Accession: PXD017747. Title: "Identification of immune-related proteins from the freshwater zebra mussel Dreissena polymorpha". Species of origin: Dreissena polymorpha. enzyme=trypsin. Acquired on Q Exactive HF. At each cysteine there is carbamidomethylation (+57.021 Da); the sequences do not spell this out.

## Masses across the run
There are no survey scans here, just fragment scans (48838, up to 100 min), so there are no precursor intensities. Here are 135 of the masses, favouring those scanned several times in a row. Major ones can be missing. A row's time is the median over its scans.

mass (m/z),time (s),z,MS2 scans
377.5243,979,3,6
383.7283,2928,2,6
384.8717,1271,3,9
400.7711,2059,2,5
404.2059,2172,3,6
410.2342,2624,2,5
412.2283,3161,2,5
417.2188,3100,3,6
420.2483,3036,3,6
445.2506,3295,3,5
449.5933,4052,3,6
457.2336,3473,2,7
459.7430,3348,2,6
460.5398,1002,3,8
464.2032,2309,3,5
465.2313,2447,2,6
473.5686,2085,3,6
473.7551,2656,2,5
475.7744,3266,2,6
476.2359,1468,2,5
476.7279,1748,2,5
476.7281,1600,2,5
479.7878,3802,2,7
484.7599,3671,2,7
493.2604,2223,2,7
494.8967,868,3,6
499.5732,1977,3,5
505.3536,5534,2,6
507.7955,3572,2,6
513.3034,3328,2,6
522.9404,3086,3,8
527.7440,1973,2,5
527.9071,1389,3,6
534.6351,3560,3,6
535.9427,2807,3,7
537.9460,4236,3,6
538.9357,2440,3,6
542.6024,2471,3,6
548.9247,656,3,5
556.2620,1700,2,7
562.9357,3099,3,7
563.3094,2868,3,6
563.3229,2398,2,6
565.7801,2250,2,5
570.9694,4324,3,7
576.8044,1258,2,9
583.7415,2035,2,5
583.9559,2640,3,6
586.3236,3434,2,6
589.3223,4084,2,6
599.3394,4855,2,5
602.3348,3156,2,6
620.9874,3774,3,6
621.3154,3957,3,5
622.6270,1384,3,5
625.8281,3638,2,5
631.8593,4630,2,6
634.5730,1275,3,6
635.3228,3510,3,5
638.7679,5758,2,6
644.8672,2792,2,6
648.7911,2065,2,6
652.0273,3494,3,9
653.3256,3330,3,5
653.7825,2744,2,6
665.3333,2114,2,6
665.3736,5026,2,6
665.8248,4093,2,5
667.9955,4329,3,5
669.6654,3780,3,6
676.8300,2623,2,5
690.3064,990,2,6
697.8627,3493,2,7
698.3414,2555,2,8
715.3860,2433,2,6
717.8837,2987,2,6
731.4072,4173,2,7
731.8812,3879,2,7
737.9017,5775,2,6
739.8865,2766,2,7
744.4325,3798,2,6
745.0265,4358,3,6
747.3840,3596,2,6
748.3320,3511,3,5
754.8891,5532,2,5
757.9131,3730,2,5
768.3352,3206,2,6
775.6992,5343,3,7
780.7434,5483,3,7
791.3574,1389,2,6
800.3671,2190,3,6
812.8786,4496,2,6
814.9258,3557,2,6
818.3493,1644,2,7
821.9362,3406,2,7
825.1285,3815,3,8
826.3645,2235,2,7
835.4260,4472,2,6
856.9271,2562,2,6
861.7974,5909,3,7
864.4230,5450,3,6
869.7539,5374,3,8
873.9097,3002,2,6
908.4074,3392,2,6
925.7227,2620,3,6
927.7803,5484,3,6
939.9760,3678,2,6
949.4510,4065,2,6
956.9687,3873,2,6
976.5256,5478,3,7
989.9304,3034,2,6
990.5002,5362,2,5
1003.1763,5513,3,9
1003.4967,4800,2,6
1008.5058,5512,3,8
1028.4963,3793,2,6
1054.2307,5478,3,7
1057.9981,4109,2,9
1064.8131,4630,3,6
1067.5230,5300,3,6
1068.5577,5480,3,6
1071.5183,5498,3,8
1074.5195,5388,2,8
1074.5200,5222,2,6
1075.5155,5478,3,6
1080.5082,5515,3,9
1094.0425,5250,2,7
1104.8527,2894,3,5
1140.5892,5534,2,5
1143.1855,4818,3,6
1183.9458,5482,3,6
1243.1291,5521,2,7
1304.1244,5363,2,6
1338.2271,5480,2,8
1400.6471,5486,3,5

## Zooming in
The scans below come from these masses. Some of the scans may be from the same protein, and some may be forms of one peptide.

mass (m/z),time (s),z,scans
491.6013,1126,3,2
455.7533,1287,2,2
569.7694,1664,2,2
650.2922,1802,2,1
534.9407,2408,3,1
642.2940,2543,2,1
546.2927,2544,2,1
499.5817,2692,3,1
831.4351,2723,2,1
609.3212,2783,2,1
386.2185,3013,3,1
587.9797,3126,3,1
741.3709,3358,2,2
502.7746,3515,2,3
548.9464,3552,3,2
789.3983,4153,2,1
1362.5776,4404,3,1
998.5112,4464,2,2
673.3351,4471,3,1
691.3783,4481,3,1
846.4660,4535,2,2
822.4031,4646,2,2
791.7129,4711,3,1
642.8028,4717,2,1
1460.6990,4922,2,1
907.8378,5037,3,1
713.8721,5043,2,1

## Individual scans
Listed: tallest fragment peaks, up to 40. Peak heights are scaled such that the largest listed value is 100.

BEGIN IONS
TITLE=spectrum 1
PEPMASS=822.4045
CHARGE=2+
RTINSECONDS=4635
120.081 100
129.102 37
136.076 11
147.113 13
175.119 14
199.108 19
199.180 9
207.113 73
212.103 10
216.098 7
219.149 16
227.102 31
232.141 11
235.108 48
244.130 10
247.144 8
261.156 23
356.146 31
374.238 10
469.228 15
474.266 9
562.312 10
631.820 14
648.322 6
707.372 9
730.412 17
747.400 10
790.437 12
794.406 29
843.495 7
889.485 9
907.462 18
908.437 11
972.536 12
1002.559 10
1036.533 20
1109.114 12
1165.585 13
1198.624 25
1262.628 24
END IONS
Identified fragments: 147.11 [y1 +K], 261.16 [y2 +N], 374.24 [y3 +L], 707.37 [y6 +SM(ox)V], 794.41 [y7 +S], 1036.53 [y9 +EI], 1165.59 [y10 +E], 1262.63 [y11 +P], 631.82 [y11^2+], 235.11 [b2 +SF], 129.10 [y1-H2O], 244.13 [y2-NH3], 730.41 [y7-CH4SO], 843.50 [y8-CH4SO], 889.49 [y8-H2O], 972.54 [y9-CH4SO], 1198.62 [y11-CH4SO], 207.11 [a2], 199.11 [int(PE-CO)], 227.10 [int(PE)], 356.15 [int(PEE)], 469.23 [int(PEEI)], 120.08 [F immonium]
Possible sequences: {"SFFPEEISSM(ox)VLNK": "99%"}
Protein: Heat shock protein 70 (DPMN_076441, A0A9D3YM93)

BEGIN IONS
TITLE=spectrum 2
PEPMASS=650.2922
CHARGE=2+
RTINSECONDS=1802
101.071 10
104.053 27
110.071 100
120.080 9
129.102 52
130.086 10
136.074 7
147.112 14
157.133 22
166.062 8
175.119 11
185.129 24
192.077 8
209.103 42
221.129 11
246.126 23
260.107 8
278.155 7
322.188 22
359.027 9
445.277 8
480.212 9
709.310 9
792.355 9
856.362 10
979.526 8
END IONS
Identified fragments: 147.11 [y1 +K], 278.16 [y2 +M], 480.21 [y4 +SD], 709.31 [y6 +TQ], 856.36 [y7 +M(ox)], 185.13 [b2 +IA], 129.10 [y1-H2O], 130.09 [y1-NH3], 792.36 [y7-CH4SO], 157.13 [a2], 101.07 [Q immonium], 104.05 [M immonium]
Possible sequences: {"IAMQM(ox)TQSDMK": "90%", "IAM(ox)QMTQSDMK": "10%"}
Too few site-determining ions to place the modification firmly.
Protein: Uncharacterized protein (DPMN_032664, A0A9D4M2A8)

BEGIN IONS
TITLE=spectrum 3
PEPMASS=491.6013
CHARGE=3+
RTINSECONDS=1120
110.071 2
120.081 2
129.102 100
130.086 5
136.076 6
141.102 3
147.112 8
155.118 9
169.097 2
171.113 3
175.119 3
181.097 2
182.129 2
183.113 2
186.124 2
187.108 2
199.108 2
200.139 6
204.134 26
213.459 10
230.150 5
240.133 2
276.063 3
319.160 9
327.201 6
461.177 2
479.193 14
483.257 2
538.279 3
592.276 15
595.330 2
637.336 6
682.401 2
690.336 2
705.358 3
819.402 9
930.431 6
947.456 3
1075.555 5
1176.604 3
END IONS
Identified fragments: 147.11 [y1 +K], 204.13 [y2 +G], 319.16 [y3 +N(deam)], 479.19 [y4 +C], 592.28 [y5 +L], 705.36 [y6 +L], 819.40 [y7 +N], 947.46 [y8 +Q], 1075.56 [y9 +K], 538.28 [y9^2+], 1176.60 [y10 +T], 637.34 [y11^2+ +P], 200.14 [b2 +KA], 129.10 [y1-H2O], 130.09 [y1-NH3], 186.12 [y2-H2O], 187.11 [y2-NH3], 461.18 [y4-H2O], 930.43 [y8-NH3], 182.13 [b2-H2O], 183.11 [b2-NH3], 141.10 [int(AP-CO)], 169.10 [int(AP)], 171.11 [int(PT-CO)], 181.10 [int(PT-H2O)], 199.11 [int(PT)], 230.15 [int(TK)], 276.06 [int(CN(deam))], 327.20 [int(PTK)]
Possible sequences: {"KAPTKQNLLCN(deam)GK": "99%"}
Protein: VWFA domain-containing protein (DPMN_143807, A0A9D4JKC9)

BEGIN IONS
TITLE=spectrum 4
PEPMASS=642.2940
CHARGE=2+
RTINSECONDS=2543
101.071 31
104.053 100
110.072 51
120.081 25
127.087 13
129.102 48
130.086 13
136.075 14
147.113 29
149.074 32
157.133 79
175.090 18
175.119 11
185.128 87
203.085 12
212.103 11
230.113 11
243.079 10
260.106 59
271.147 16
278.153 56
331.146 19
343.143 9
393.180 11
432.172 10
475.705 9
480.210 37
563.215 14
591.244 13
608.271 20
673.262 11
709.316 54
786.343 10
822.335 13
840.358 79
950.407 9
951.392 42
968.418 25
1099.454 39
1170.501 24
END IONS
Against scan 2, the neutral mass is about 16.00 Da lighter. The peaks in common include that scan's b2, y1, y2, y4 and y6. Shifted by that mass: that scan's y7 to 840.36.
Identified fragments: 147.11 [y1 +K], 278.15 [y2 +M], 393.18 [y3 +D], 480.21 [y4 +S], 608.27 [y5 +Q], 709.32 [y6 +T], 840.36 [y7 +M], 968.42 [y8 +Q], 1099.45 [y9 +M], 1170.50 [y10 +A], 185.13 [b2 +IA], 129.10 [y1-H2O], 130.09 [y1-NH3], 591.24 [y5-NH3], 950.41 [y8-H2O], 951.39 [y8-NH3], 475.71 [y8-H2O^2+], 157.13 [a2], 175.09 [int(AM-CO)], 203.09 [int(AM)], 212.10 [int(TQ-H2O)], 230.11 [int(TQ)], 260.11 [int(MQ)], 331.15 [int(AMQ)], 432.17 [int(TQSD)], 101.07 [Q immonium], 104.05 [M immonium]
Possible sequences: {"IAMQMTQSDMK": "99%"}
Protein: Uncharacterized protein (DPMN_032664, A0A9D4M2A8)

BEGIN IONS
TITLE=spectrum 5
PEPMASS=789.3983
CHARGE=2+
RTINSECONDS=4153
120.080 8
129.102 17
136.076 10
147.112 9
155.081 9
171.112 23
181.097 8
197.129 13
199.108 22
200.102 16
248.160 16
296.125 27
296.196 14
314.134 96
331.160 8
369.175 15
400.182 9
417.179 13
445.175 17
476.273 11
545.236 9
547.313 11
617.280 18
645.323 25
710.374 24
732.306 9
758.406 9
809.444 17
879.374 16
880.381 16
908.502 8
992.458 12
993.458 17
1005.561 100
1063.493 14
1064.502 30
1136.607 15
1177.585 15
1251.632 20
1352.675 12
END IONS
Identified fragments: 147.11 [y1 +K], 248.16 [y2 +T], 476.27 [y4 +DI], 547.31 [y5 +A], 710.37 [y6 +Y], 809.44 [y7 +V], 908.50 [y8 +V], 1005.56 [y9 +P], 1136.61 [y10 +M], 1251.63 [y11 +D], 1352.68 [y12 +T], 129.10 [y1-H2O], 296.13 [int(PTD-H2O)], 296.20 [int(PVV)], 314.13 [int(PTD)], 445.18 [int(PTDM)], 645.32 [int(PVVYAD)], 136.08 [Y immonium]
Possible sequences: {"GAPTDMPVVYADITK": "99%"}
Protein: VWFA domain-containing protein (DPMN_143807, A0A9D4JKC9)

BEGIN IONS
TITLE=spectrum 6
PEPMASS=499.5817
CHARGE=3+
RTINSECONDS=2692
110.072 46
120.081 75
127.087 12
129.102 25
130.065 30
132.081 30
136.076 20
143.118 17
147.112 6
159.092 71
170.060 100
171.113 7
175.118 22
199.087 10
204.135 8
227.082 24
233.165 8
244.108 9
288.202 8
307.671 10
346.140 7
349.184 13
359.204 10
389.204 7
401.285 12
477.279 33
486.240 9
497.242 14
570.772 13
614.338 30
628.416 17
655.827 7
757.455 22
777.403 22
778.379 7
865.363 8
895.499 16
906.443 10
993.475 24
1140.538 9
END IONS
Identified fragments: 147.11 [y1 +K], 477.28 [y4 +SSR], 614.34 [y5 +H], 307.67 [y5^2+], 777.40 [y6 +Y], 389.20 [y6^2+], 906.44 [y7 +E], 993.48 [y8 +S], 497.24 [y8^2+], 1140.54 [y9 +F], 570.77 [y9^2+], 655.83 [y11^2+ +GL], 244.11 [b2 +WG], 129.10 [y1-H2O], 143.12 [int(GL-CO)], 171.11 [int(GL)], 110.07 [H immonium], 120.08 [F immonium], 136.08 [Y immonium], 159.09 [W immonium]
Possible sequences: {"WGLFSEYHSSRK": "99%"}
Protein: VWFA domain-containing protein (DPMN_143807, A0A9D4JKC9)

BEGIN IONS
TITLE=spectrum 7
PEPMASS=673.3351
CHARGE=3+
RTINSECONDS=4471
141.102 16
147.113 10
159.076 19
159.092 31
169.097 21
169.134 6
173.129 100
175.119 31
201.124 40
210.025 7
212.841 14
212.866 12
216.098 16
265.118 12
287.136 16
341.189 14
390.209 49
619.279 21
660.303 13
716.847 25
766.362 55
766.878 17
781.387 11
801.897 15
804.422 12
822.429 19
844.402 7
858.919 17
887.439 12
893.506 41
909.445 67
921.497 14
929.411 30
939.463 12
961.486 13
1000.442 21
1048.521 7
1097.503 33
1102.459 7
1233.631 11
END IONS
Identified fragments: none
Possible sequences: unassigned

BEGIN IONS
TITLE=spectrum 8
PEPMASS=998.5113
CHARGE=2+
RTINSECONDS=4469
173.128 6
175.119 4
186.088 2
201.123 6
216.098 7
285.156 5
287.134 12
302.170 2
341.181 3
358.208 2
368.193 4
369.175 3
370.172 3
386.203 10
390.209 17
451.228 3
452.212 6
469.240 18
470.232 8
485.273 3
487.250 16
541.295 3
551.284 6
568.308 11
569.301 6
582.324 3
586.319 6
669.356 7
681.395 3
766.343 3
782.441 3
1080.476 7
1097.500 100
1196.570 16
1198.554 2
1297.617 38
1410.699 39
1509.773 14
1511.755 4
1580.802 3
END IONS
Identified fragments: 175.12 [y1 +R], 390.21 [y3 +SQ], 766.34 [y6 +FND], 1097.50 [y9 +PAY], 1196.57 [y10 +V], 1297.62 [y11 +T], 1410.70 [y12 +I], 1509.77 [y13 +V], 1580.80 [y14 +A], 201.12 [b2 +TV], 302.17 [b3 +T], 487.25 [b5 +NA], 586.32 [b6 +V], 1080.48 [y9-NH3], 469.24 [b5-H2O], 568.31 [b6-H2O], 681.40 [b7-H2O], 782.44 [b8-H2O], 173.13 [a2], 186.09 [int(NA)], 216.10 [int(TN)], 285.16 [int(NAV)], 287.13 [int(TNA)], 386.20 [int(VTNA)]
Possible sequences: {"TVTNAVITVPAYFNDSQR": "99%"}
Protein: Heat shock protein 70 (DPMN_076441, A0A9D3YM93)

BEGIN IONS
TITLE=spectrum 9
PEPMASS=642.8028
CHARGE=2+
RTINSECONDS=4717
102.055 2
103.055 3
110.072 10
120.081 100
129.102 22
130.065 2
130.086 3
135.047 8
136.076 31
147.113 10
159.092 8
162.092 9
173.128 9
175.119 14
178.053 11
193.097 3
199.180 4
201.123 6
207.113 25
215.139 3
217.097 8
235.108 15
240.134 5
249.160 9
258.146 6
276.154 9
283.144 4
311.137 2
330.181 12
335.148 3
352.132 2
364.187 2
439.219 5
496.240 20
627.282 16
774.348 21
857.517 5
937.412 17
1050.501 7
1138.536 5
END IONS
Identified fragments: 147.11 [y1 +K], 276.15 [y2 +E], 439.22 [y3 +Y], 496.24 [y4 +G], 627.28 [y5 +M], 774.35 [y6 +F], 937.41 [y7 +Y], 1050.50 [y8 +L], 235.11 [b2 +FS], 129.10 [y1-H2O], 130.09 [y1-NH3], 258.15 [y2-H2O], 217.10 [b2-H2O], 330.18 [b3-H2O], 207.11 [a2], 173.13 [int(SL-CO)], 201.12 [int(SL)], 283.14 [int(YF-CO)], 311.14 [int(YF)], 352.13 [int(MGY)], 364.19 [int(SLY)], 102.06 [E immonium], 120.08 [F immonium], 136.08 [Y immonium]
Possible sequences: {"FSLYFMGYEK": "99%"}
Protein: lactoylglutathione lyase (DPMN_102025, A0A9D4RA83)

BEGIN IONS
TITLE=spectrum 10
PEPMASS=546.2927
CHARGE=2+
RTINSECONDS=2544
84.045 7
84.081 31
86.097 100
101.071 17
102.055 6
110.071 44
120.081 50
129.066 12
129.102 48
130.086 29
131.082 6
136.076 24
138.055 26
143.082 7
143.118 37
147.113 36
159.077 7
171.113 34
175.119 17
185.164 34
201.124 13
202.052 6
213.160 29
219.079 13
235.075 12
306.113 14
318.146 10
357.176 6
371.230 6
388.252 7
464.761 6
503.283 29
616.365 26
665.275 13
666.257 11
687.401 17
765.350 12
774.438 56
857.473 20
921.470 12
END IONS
Identified fragments: 147.11 [y1 +K], 388.25 [y3 +QL], 503.28 [y4 +D], 616.37 [y5 +L], 687.40 [y6 +A], 774.44 [y7 +S], 921.47 [y8 +M(ox)], 171.11 [b2 +VA], 318.15 [b3 +M(ox)], 129.10 [y1-H2O], 130.09 [y1-NH3], 371.23 [y3-NH3], 857.47 [y8-CH4SO], 143.12 [a2], 131.08 [int(SA-CO)], 159.08 [int(SA)], 219.08 [int(AM(ox))], 235.08 [int(M(ox)S)], 306.11 [int(AM(ox)S)], 357.18 [int(LDQ)], 84.05 [Q-NH3 immonium], 84.08 [K-NH3 immonium], 86.10 [L/I immonium], 101.07 [Q immonium]
Possible sequences: {"VAM(ox)SALDQLK": "99%"}
Protein: Transaldolase (DPMN_053772, A0A9D4HP54)

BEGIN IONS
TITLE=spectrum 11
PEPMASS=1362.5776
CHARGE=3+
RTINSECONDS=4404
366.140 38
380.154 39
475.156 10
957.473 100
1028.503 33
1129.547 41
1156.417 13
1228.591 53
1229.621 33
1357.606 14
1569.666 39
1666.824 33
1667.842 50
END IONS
Identified fragments: 957.47 [y8], 1028.50 [y9 +A], 1129.55 [y10 +T], 1667.84 [y16], 475.16 [b4]
Possible sequences: {"CNAESVWSESATCNPYDCGSAAPAN(deam)GVVTAPYGTTYQK via the M+1 peak": "45%", "CNAESVWSESATCN(deam)PYDCGSAAPANGVVTAPYGTTYQK via the M+1 peak": "10%"}
Protein: Sushi domain-containing protein (DPMN_063350, A0A9D4CB96), if the peptide is right

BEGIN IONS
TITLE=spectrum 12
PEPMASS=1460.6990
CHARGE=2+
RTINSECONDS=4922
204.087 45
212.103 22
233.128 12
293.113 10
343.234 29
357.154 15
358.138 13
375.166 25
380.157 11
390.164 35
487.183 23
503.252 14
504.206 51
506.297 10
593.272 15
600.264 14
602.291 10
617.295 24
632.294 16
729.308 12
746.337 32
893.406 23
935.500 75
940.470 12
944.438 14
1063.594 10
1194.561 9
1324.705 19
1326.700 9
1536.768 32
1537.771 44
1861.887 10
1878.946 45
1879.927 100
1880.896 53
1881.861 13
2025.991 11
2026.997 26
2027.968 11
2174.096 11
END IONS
Identified fragments: none
Possible sequences: unknown

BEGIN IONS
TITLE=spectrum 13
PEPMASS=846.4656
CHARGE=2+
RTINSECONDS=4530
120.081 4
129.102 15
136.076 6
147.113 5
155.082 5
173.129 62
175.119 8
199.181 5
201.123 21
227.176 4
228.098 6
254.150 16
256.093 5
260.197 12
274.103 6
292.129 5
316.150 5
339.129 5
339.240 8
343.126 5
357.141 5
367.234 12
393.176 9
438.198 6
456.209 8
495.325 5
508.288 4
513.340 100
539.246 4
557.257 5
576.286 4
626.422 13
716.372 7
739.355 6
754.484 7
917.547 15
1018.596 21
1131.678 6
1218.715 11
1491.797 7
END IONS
Identified fragments: 147.11 [y1 +K], 260.20 [y2 +L], 513.34 [y5 +PGV], 626.42 [y6 +I], 754.48 [y7 +Q], 917.55 [y8 +Y], 1018.60 [y9 +T], 1131.68 [y10 +L], 1218.72 [y11 +S], 1491.80 [y14 +DGT], 201.12 [b2 +TV], 316.15 [b3 +D], 129.10 [y1-H2O], 456.21 [b5-H2O], 173.13 [a2], 155.08 [int(PG)], 254.15 [int(PGV)], 256.09 [int(DGT-H2O)], 274.10 [int(DGT)], 292.13 [int(YQ)], 367.23 [int(IPGV)], 393.18 [int(TYQ)], 136.08 [Y immonium]
Possible sequences: {"TVDGTSLTYQIPGVLK": "99%"}
Protein: VWFA domain-containing protein (DPMN_143807, A0A9D4JKC9)

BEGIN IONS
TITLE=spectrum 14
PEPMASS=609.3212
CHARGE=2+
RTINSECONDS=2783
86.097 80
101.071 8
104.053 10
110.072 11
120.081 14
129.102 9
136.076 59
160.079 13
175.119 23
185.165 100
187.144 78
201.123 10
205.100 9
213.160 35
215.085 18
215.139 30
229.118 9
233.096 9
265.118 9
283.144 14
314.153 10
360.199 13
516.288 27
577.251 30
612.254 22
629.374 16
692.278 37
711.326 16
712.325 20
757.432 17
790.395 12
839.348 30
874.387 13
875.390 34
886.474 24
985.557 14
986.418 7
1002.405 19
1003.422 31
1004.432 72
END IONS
Identified fragments: 175.12 [y1 +R], 360.20 [y3 +GQ], 516.29 [y5 +GV], 629.37 [y6 +I], 757.43 [y7 +Q], 886.47 [y8 +E], 233.10 [b2 +MT], 215.09 [b2-H2O], 314.15 [b3-H2O], 205.10 [a2], 86.10 [L/I immonium], 101.07 [Q immonium], 104.05 [M immonium]
Possible sequences: {"MTVEQIGVGQR": "99%"}
Protein: Sushi domain-containing protein (DPMN_063350, A0A9D4CB96)

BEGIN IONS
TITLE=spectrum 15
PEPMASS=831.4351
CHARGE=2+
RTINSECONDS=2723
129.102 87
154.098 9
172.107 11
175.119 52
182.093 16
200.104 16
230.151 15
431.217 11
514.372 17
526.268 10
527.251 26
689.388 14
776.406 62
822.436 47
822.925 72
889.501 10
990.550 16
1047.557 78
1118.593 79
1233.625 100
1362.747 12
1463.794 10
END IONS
Identified fragments: 175.12 [y1 +R], 689.39 [y6], 776.41 [y7 +S], 889.50 [y8 +I], 990.55 [y9 +T], 1047.56 [y10 +G], 1118.59 [y11 +A], 1233.63 [y12 +D], 200.10 [b2 +QA], 182.09 [b2-H2O], 526.27 [b5-H2O], 527.25 [b5-NH3], 172.11 [a2], 822.44 [precursor-H2O^2+], 822.93 [precursor-NH3^2+], 230.15 [int(TK)]
Possible sequences: {"QATKDAGTISGMNVLR": "99%"}
Protein: Heat shock protein 70 (DPMN_076441, A0A9D3YM93)

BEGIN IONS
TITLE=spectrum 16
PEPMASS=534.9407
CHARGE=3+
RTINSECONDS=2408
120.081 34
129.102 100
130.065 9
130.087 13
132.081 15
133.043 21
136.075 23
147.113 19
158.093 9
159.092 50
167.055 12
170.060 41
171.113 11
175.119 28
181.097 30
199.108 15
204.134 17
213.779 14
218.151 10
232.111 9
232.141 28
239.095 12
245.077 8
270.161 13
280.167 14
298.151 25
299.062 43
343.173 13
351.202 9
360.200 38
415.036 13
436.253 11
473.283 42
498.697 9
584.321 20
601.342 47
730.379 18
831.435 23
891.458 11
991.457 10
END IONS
Identified fragments: none
Possible sequences: not identified

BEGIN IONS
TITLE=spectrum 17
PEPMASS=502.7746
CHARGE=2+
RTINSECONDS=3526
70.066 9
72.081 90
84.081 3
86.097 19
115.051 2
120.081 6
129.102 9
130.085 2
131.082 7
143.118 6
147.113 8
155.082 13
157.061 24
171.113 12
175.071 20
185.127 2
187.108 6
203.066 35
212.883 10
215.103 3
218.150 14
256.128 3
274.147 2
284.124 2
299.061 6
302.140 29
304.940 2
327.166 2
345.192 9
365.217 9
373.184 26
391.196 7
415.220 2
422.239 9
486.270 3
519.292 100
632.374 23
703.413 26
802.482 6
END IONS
Identified fragments: 147.11 [y1 +K], 218.15 [y2 +A], 365.22 [y3 +F], 422.24 [y4 +G], 519.29 [y5 +P], 632.37 [y6 +L], 703.41 [y7 +A], 802.48 [y8 +V], 203.07 [b2 +SD], 129.10 [y1-H2O], 130.09 [y1-NH3], 284.12 [b3-H2O], 175.07 [a2], 143.12 [int(VA-CO)], 155.08 [int(PG)], 171.11 [int(VA)], 185.13 [int(AL)], 187.11 [int(DV-CO)], 215.10 [int(DV)], 373.18 [int(PGFA)], 70.07 [P immonium], 72.08 [V immonium], 84.08 [K-NH3 immonium], 86.10 [L/I immonium], 120.08 [F immonium]
Possible sequences: {"SDVALPGFAK": "99%"}
Protein: Ferritin (DPMN_167929, A0A9D4IZ26)

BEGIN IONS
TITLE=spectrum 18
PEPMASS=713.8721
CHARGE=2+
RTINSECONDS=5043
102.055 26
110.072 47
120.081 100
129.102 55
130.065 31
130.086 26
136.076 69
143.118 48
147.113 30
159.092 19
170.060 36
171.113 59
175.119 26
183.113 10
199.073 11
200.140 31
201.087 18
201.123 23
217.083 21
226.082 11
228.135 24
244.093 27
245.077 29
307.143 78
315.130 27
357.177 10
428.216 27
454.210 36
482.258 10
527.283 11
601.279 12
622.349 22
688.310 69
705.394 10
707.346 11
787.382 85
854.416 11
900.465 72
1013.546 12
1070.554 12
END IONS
Identified fragments: 147.11 [y1 +K], 307.14 [y2 +C], 454.21 [y3 +F], 601.28 [y4 +F], 688.31 [y5 +S], 787.38 [y6 +V], 900.47 [y7 +I], 1013.55 [y8 +L], 171.11 [b2 +VA], 527.28 [b5 +ENL], 129.10 [y1-H2O], 130.09 [y1-NH3], 622.35 [b6-H2O], 143.12 [a2], 200.14 [int(NL-CO)], 201.09 [int(AE)], 226.08 [int(EN-H2O)], 228.14 [int(NL)], 244.09 [int(EN)], 315.13 [int(AEN)], 357.18 [int(ENL)], 428.22 [int(AENL)], 102.06 [E immonium], 120.08 [F immonium]
Possible sequences: {"VAENLIVSFFCK": "99%"}
Protein: Ig-like domain-containing protein (DPMN_105114, A0A9D4HGE5)

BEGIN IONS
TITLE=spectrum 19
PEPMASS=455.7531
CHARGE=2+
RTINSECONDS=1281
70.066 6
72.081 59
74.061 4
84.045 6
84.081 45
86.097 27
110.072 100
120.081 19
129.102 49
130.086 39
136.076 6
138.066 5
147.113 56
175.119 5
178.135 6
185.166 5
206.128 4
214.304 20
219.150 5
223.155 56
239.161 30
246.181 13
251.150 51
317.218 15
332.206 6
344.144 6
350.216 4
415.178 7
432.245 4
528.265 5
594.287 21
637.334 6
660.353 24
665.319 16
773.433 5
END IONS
Identified fragments: 147.11 [y1 +K], 246.18 [y2 +V], 317.22 [y3 +A], 432.25 [y4 +D], 660.35 [y6 +VE], 773.43 [y7 +L], 251.15 [b2 +HL], 350.22 [b3 +V], 594.29 [b5 +ED], 665.32 [b6 +A], 129.10 [y1-H2O], 130.09 [y1-NH3], 332.21 [b3-H2O], 223.16 [a2], 637.33 [a6], 344.14 [int(VED)], 415.18 [int(VEDA)], 72.08 [V immonium], 84.05 [E-H2O immonium], 84.08 [K-NH3 immonium], 86.10 [L/I immonium], 110.07 [H immonium]
Possible sequences: {"HLVEDAVK": "99%"}
Protein: Transaldolase (DPMN_053772, A0A9D4HP54)

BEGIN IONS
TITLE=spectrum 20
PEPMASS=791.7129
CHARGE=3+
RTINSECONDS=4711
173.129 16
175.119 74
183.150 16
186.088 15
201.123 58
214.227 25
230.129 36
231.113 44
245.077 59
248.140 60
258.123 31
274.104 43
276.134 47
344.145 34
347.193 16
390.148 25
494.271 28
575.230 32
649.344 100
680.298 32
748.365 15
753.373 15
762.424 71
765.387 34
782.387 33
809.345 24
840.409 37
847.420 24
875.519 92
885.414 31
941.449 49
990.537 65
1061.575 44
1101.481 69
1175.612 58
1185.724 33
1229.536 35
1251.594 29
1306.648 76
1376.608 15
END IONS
Identified fragments: 347.19 [y3 +AEK], 885.41 [y7], 274.10 [b3 +SAD]
Possible sequences: {"SADEVLLSSQKDVDDFFEAEK via the M+1 peak": "35%"}
Protein: Sorting nexin/Vps5-like C-terminal domain-containing protein (DPMN_098889, A0A9D4R6S2), if the peptide is right

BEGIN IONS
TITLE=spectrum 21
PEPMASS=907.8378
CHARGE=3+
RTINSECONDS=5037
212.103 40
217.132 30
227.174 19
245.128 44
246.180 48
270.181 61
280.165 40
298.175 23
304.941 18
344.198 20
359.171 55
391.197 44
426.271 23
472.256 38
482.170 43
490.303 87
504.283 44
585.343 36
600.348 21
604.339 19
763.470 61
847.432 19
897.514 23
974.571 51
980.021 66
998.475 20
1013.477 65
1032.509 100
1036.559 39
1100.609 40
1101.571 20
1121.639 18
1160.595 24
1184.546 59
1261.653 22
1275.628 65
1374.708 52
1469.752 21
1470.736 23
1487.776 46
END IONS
Identified fragments: 246.18 [y2 +VK], 490.30 [y4 +PF], 604.34 [y5 +N], 847.43 [y7 +NE], 1032.51 [y9 +GQ], 1160.60 [y10 +K], 1275.63 [y11 +D], 1374.71 [y12 +V], 1487.78 [y13 +L], 980.02 [y17^2+], 1036.56 [y18^2+ +L], 1100.61 [y19^2+ +K], 763.47 [b7], 974.57 [b9 +PN], 1121.64 [b10 +F], 1469.75 [y13-H2O], 1470.74 [y13-NH3], 391.20 [b4-H2O], 504.28 [b5-H2O], 212.10 [int(PN)], 217.13 [int(PF-CO)], 227.17 [int(IL)], 245.13 [int(PF)], 280.17 [int(IPS-H2O)], 298.18 [int(IPS)], 344.20 [int(PFV)], 359.17 [int(PNF)], 426.27 [int(PSIK)], 472.26 [int(LPNF)], 585.34 [int(PNFIL)]
Possible sequences: {"(pyro)-QIPSIKLPNFILVDKGQNENPFVK": "99%"}
Protein: VWFA domain-containing protein (DPMN_143807, A0A9D4JKC9)

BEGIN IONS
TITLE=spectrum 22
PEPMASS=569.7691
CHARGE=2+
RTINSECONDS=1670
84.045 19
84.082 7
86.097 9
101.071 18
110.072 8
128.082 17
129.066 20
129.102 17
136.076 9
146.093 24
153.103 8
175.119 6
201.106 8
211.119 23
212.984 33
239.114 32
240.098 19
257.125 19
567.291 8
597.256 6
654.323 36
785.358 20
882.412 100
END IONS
Identified fragments: none
Possible sequences: unknown

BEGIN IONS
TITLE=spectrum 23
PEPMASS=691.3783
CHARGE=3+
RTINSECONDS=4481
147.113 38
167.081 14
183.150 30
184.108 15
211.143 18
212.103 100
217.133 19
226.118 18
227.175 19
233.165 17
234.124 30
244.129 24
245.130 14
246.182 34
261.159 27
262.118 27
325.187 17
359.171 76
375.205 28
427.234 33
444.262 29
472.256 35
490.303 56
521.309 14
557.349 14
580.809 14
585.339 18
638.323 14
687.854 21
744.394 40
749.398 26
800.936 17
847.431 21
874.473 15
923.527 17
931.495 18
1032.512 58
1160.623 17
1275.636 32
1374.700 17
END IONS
Relative to scan 21, the neutral mass is about 649.38 Da lighter. Recurring here: that scan's y2, y4, y7, y9, y11 and y12. Shifted by that mass: scan 21's b9 to 325.19 (b3 here), b10 to 472.26 (b4 here).
Identified fragments: 147.11 [y1 +K], 246.18 [y2 +V], 490.30 [y4 +PF], 847.43 [y7 +NEN], 1032.51 [y9 +GQ], 580.81 [y10^2+ +K], 1275.64 [y11 +D], 638.32 [y11^2+], 1374.70 [y12 +V], 687.85 [y12^2+], 744.39 [y13^2+ +L], 800.94 [y14^2+ +I], 874.47 [y15^2+ +F], 931.50 [y16^2+ +N], 211.14 [b2 +LP], 325.19 [b3 +N], 472.26 [b4 +F], 585.34 [b5 +I], 183.15 [a2], 444.26 [a4], 557.35 [a5], 184.11 [int(PN-CO)], 212.10 [int(PN)], 217.13 [int(PF-CO)], 227.18 [int(IL)], 233.17 [int(FI-CO)], 234.12 [int(NF-CO)], 244.13 [int(DK)], 245.13 [int(PF)], 261.16 [int(FI)], 262.12 [int(NF)], 359.17 [int(PNF)], 375.21 [int(NFI)]
Possible sequences: {"LPNFILVDKGQNENPFVK": "99%"}
Protein: VWFA domain-containing protein (DPMN_143807, A0A9D4JKC9)

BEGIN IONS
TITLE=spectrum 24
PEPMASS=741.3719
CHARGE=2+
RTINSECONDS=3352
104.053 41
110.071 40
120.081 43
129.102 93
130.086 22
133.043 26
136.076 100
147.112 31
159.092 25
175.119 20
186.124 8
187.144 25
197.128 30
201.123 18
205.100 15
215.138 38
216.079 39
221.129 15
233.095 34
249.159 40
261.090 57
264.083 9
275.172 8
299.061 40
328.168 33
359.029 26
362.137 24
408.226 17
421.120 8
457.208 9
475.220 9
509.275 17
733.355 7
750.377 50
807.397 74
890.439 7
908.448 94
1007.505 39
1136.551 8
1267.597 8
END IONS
Identified fragments: 147.11 [y1 +K], 408.23 [y3 +NF], 509.28 [y4 +T], 750.38 [y7 +PGS], 807.40 [y8 +G], 908.45 [y9 +T], 1007.51 [y10 +V], 1136.55 [y11 +E], 1267.60 [y12 +M], 215.14 [b2 +LT], 475.22 [b4 +ME], 129.10 [y1-H2O], 130.09 [y1-NH3], 733.36 [y7-NH3], 890.44 [y9-H2O], 197.13 [b2-H2O], 328.17 [b3-H2O], 457.21 [b4-H2O], 187.14 [a2], 201.12 [int(VT)], 205.10 [int(TM-CO)], 233.10 [int(TM)], 261.09 [int(ME)], 362.14 [int(TME)], 104.05 [M immonium], 120.08 [F immonium]
Possible sequences: {"LTMEVTGPGSTNFK": "99%"}
Protein: VWFA domain-containing protein (DPMN_143807, A0A9D4JKC9)

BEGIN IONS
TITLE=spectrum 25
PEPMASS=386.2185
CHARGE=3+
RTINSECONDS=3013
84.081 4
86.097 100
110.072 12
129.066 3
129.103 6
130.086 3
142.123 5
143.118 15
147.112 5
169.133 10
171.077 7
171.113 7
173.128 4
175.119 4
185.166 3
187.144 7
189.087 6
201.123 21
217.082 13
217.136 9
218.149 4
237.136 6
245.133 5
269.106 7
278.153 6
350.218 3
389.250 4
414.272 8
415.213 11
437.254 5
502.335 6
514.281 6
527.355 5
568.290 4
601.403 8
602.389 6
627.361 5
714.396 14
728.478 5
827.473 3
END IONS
Identified fragments: 147.11 [y1 +K], 278.15 [y2 +M], 415.21 [y3 +H], 514.28 [y4 +V], 627.36 [y5 +I], 714.40 [y6 +S], 827.47 [y7 +L], 129.10 [y1-H2O], 130.09 [y1-NH3], 187.14 [a2], 173.13 [int(LS-CO)], 189.09 [int(TD-CO)], 201.12 [int(LS)], 217.08 [int(TD)], 237.14 [int(VH)], 269.11 [int(HM)], 350.22 [int(IVH)], 437.25 [int(SIVH)], 84.08 [K-NH3 immonium], 86.10 [L/I immonium], 110.07 [H immonium]
Possible sequences: {"ITDLSIVHMK": "99%"}
Protein: VWFA domain-containing protein (DPMN_143807, A0A9D4JKC9)

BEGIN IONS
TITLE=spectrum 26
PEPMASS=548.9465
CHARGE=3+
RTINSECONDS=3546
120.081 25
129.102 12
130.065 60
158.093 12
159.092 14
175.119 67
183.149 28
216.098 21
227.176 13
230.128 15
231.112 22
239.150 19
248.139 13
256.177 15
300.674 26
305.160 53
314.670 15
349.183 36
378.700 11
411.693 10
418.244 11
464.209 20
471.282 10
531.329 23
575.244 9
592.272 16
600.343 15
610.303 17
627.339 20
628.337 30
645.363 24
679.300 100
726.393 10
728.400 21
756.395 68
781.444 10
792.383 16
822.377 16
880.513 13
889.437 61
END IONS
Identified fragments: 175.12 [y1 +R], 349.18 [y3 +SS], 464.21 [y4 +D], 592.27 [y5 +Q], 679.30 [y6 +S], 792.38 [y7 +L], 889.44 [y8 +P], 256.18 [b2 +VR], 628.34 [b4 +WW], 314.67 [b4^2+], 756.40 [b5 +Q], 378.70 [b5^2+], 158.09 [y1-NH3], 575.24 [y5-NH3], 239.15 [b2-NH3], 120.08 [b2-NH3^2+], 600.34 [a4], 728.40 [a5], 216.10 [int(SQ)], 159.09 [W immonium]
Possible sequences: {"VRWWQPLSQDSSR": "75%"}

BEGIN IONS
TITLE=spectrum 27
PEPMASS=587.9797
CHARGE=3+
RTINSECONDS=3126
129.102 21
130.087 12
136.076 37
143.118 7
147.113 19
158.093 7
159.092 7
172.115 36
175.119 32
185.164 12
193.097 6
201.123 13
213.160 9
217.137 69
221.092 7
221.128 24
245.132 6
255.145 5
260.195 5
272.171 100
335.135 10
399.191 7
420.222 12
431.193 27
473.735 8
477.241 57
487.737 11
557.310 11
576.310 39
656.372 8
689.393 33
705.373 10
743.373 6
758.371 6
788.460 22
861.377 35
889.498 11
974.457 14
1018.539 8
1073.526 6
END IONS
Identified fragments: 175.12 [y1 +R], 420.22 [y4 +GST], 477.24 [y5 +G], 576.31 [y6 +V], 689.39 [y7 +L], 788.46 [y8 +V], 861.38 [b8], 431.19 [b8^2+], 974.46 [b9 +I], 487.74 [b9^2+], 1073.53 [b10 +V], 158.09 [y1-NH3]
Possible sequences: {"M(ox)DKAGVQDIVLVGGSTR": "90%"}
Protein: Heat shock protein 70 (DPMN_076441, A0A9D3YM93)

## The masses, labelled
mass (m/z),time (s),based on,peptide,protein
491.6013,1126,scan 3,KAPTKQNLLCN(deam)GK,VWFA domain-containing protein (A0A9D4JKC9)
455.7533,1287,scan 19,HLVEDAVK,Transaldolase (A0A9D4HP54)
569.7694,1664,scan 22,unlabelled,-
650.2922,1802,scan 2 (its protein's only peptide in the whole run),IAMQM(ox)TQSDMK (site uncertain),Uncharacterized protein (A0A9D4M2A8) (rests on one peptide)
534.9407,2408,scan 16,unlabelled,-
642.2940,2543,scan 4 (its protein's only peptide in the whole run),IAMQMTQSDMK,Uncharacterized protein (A0A9D4M2A8) (rests on one peptide)
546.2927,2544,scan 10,VAM(ox)SALDQLK,Transaldolase (A0A9D4HP54)
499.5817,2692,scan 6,WGLFSEYHSSRK,VWFA domain-containing protein (A0A9D4JKC9)
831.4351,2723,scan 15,QATKDAGTISGMNVLR,Heat shock protein 70 (A0A9D3YM93)
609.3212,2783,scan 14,MTVEQIGVGQR,Sushi domain-containing protein (A0A9D4CB96)
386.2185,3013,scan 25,ITDLSIVHMK,VWFA domain-containing protein (A0A9D4JKC9)
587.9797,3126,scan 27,M(ox)DKAGVQDIVLVGGSTR,Heat shock protein 70 (A0A9D3YM93)
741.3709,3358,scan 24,LTMEVTGPGSTNFK,VWFA domain-containing protein (A0A9D4JKC9)
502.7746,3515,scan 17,SDVALPGFAK,Ferritin (A0A9D4IZ26)
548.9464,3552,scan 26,VRWWQPLSQDSSR (uncertain),-
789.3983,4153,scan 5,GAPTDMPVVYADITK,VWFA domain-containing protein (A0A9D4JKC9)
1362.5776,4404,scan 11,CNAESVWSESATCNPYDCGSAAPAN(deam)GVVTAPYGTTYQK via the M+1 peak (only a guess),"Sushi domain-containing protein (A0A9D4CB96), if the peptide is right"
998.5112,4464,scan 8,TVTNAVITVPAYFNDSQR,Heat shock protein 70 (A0A9D3YM93)
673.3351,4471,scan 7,unlabelled,-
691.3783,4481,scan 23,LPNFILVDKGQNENPFVK,VWFA domain-containing protein (A0A9D4JKC9)
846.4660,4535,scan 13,TVDGTSLTYQIPGVLK,VWFA domain-containing protein (A0A9D4JKC9)
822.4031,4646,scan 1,SFFPEEISSM(ox)VLNK,Heat shock protein 70 (A0A9D3YM93)
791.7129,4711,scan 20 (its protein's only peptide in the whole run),SADEVLLSSQKDVDDFFEAEK via the M+1 peak (only a guess),"Sorting nexin/Vps5-like C-terminal domain-containing protein (A0A9D4R6S2), if the peptide is right (rests on one peptide)"
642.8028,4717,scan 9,FSLYFMGYEK,lactoylglutathione lyase (A0A9D4RA83)
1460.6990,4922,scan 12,unlabelled,-
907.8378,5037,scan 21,(pyro)-QIPSIKLPNFILVDKGQNENPFVK,VWFA domain-containing protein (A0A9D4JKC9)
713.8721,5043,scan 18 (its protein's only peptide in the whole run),VAENLIVSFFCK,Ig-like domain-containing protein (A0A9D4HGE5) (rests on one peptide)

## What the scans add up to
- Scans 1, 8, 15 and 27: 4 peptides of Heat shock protein 70 (DPMN_076441, A0A9D3YM93). These scans cover residues 113-126, 138-171 and 326-342 of its 445 residues.
- Scans 3, 5, 6, 13, 21, 23, 24 and 25: 8 peptides of VWFA domain-containing protein (DPMN_143807, A0A9D4JKC9). These scans cover residues 87-110, 152-163, 255-267, 532-561, 601-615 and 735-744 of its 908 residues.
- Scans 10 and 19: 2 peptides of Transaldolase (DPMN_053772, A0A9D4HP54). These scans cover residues 9-18 and 59-66 of its 329 residues.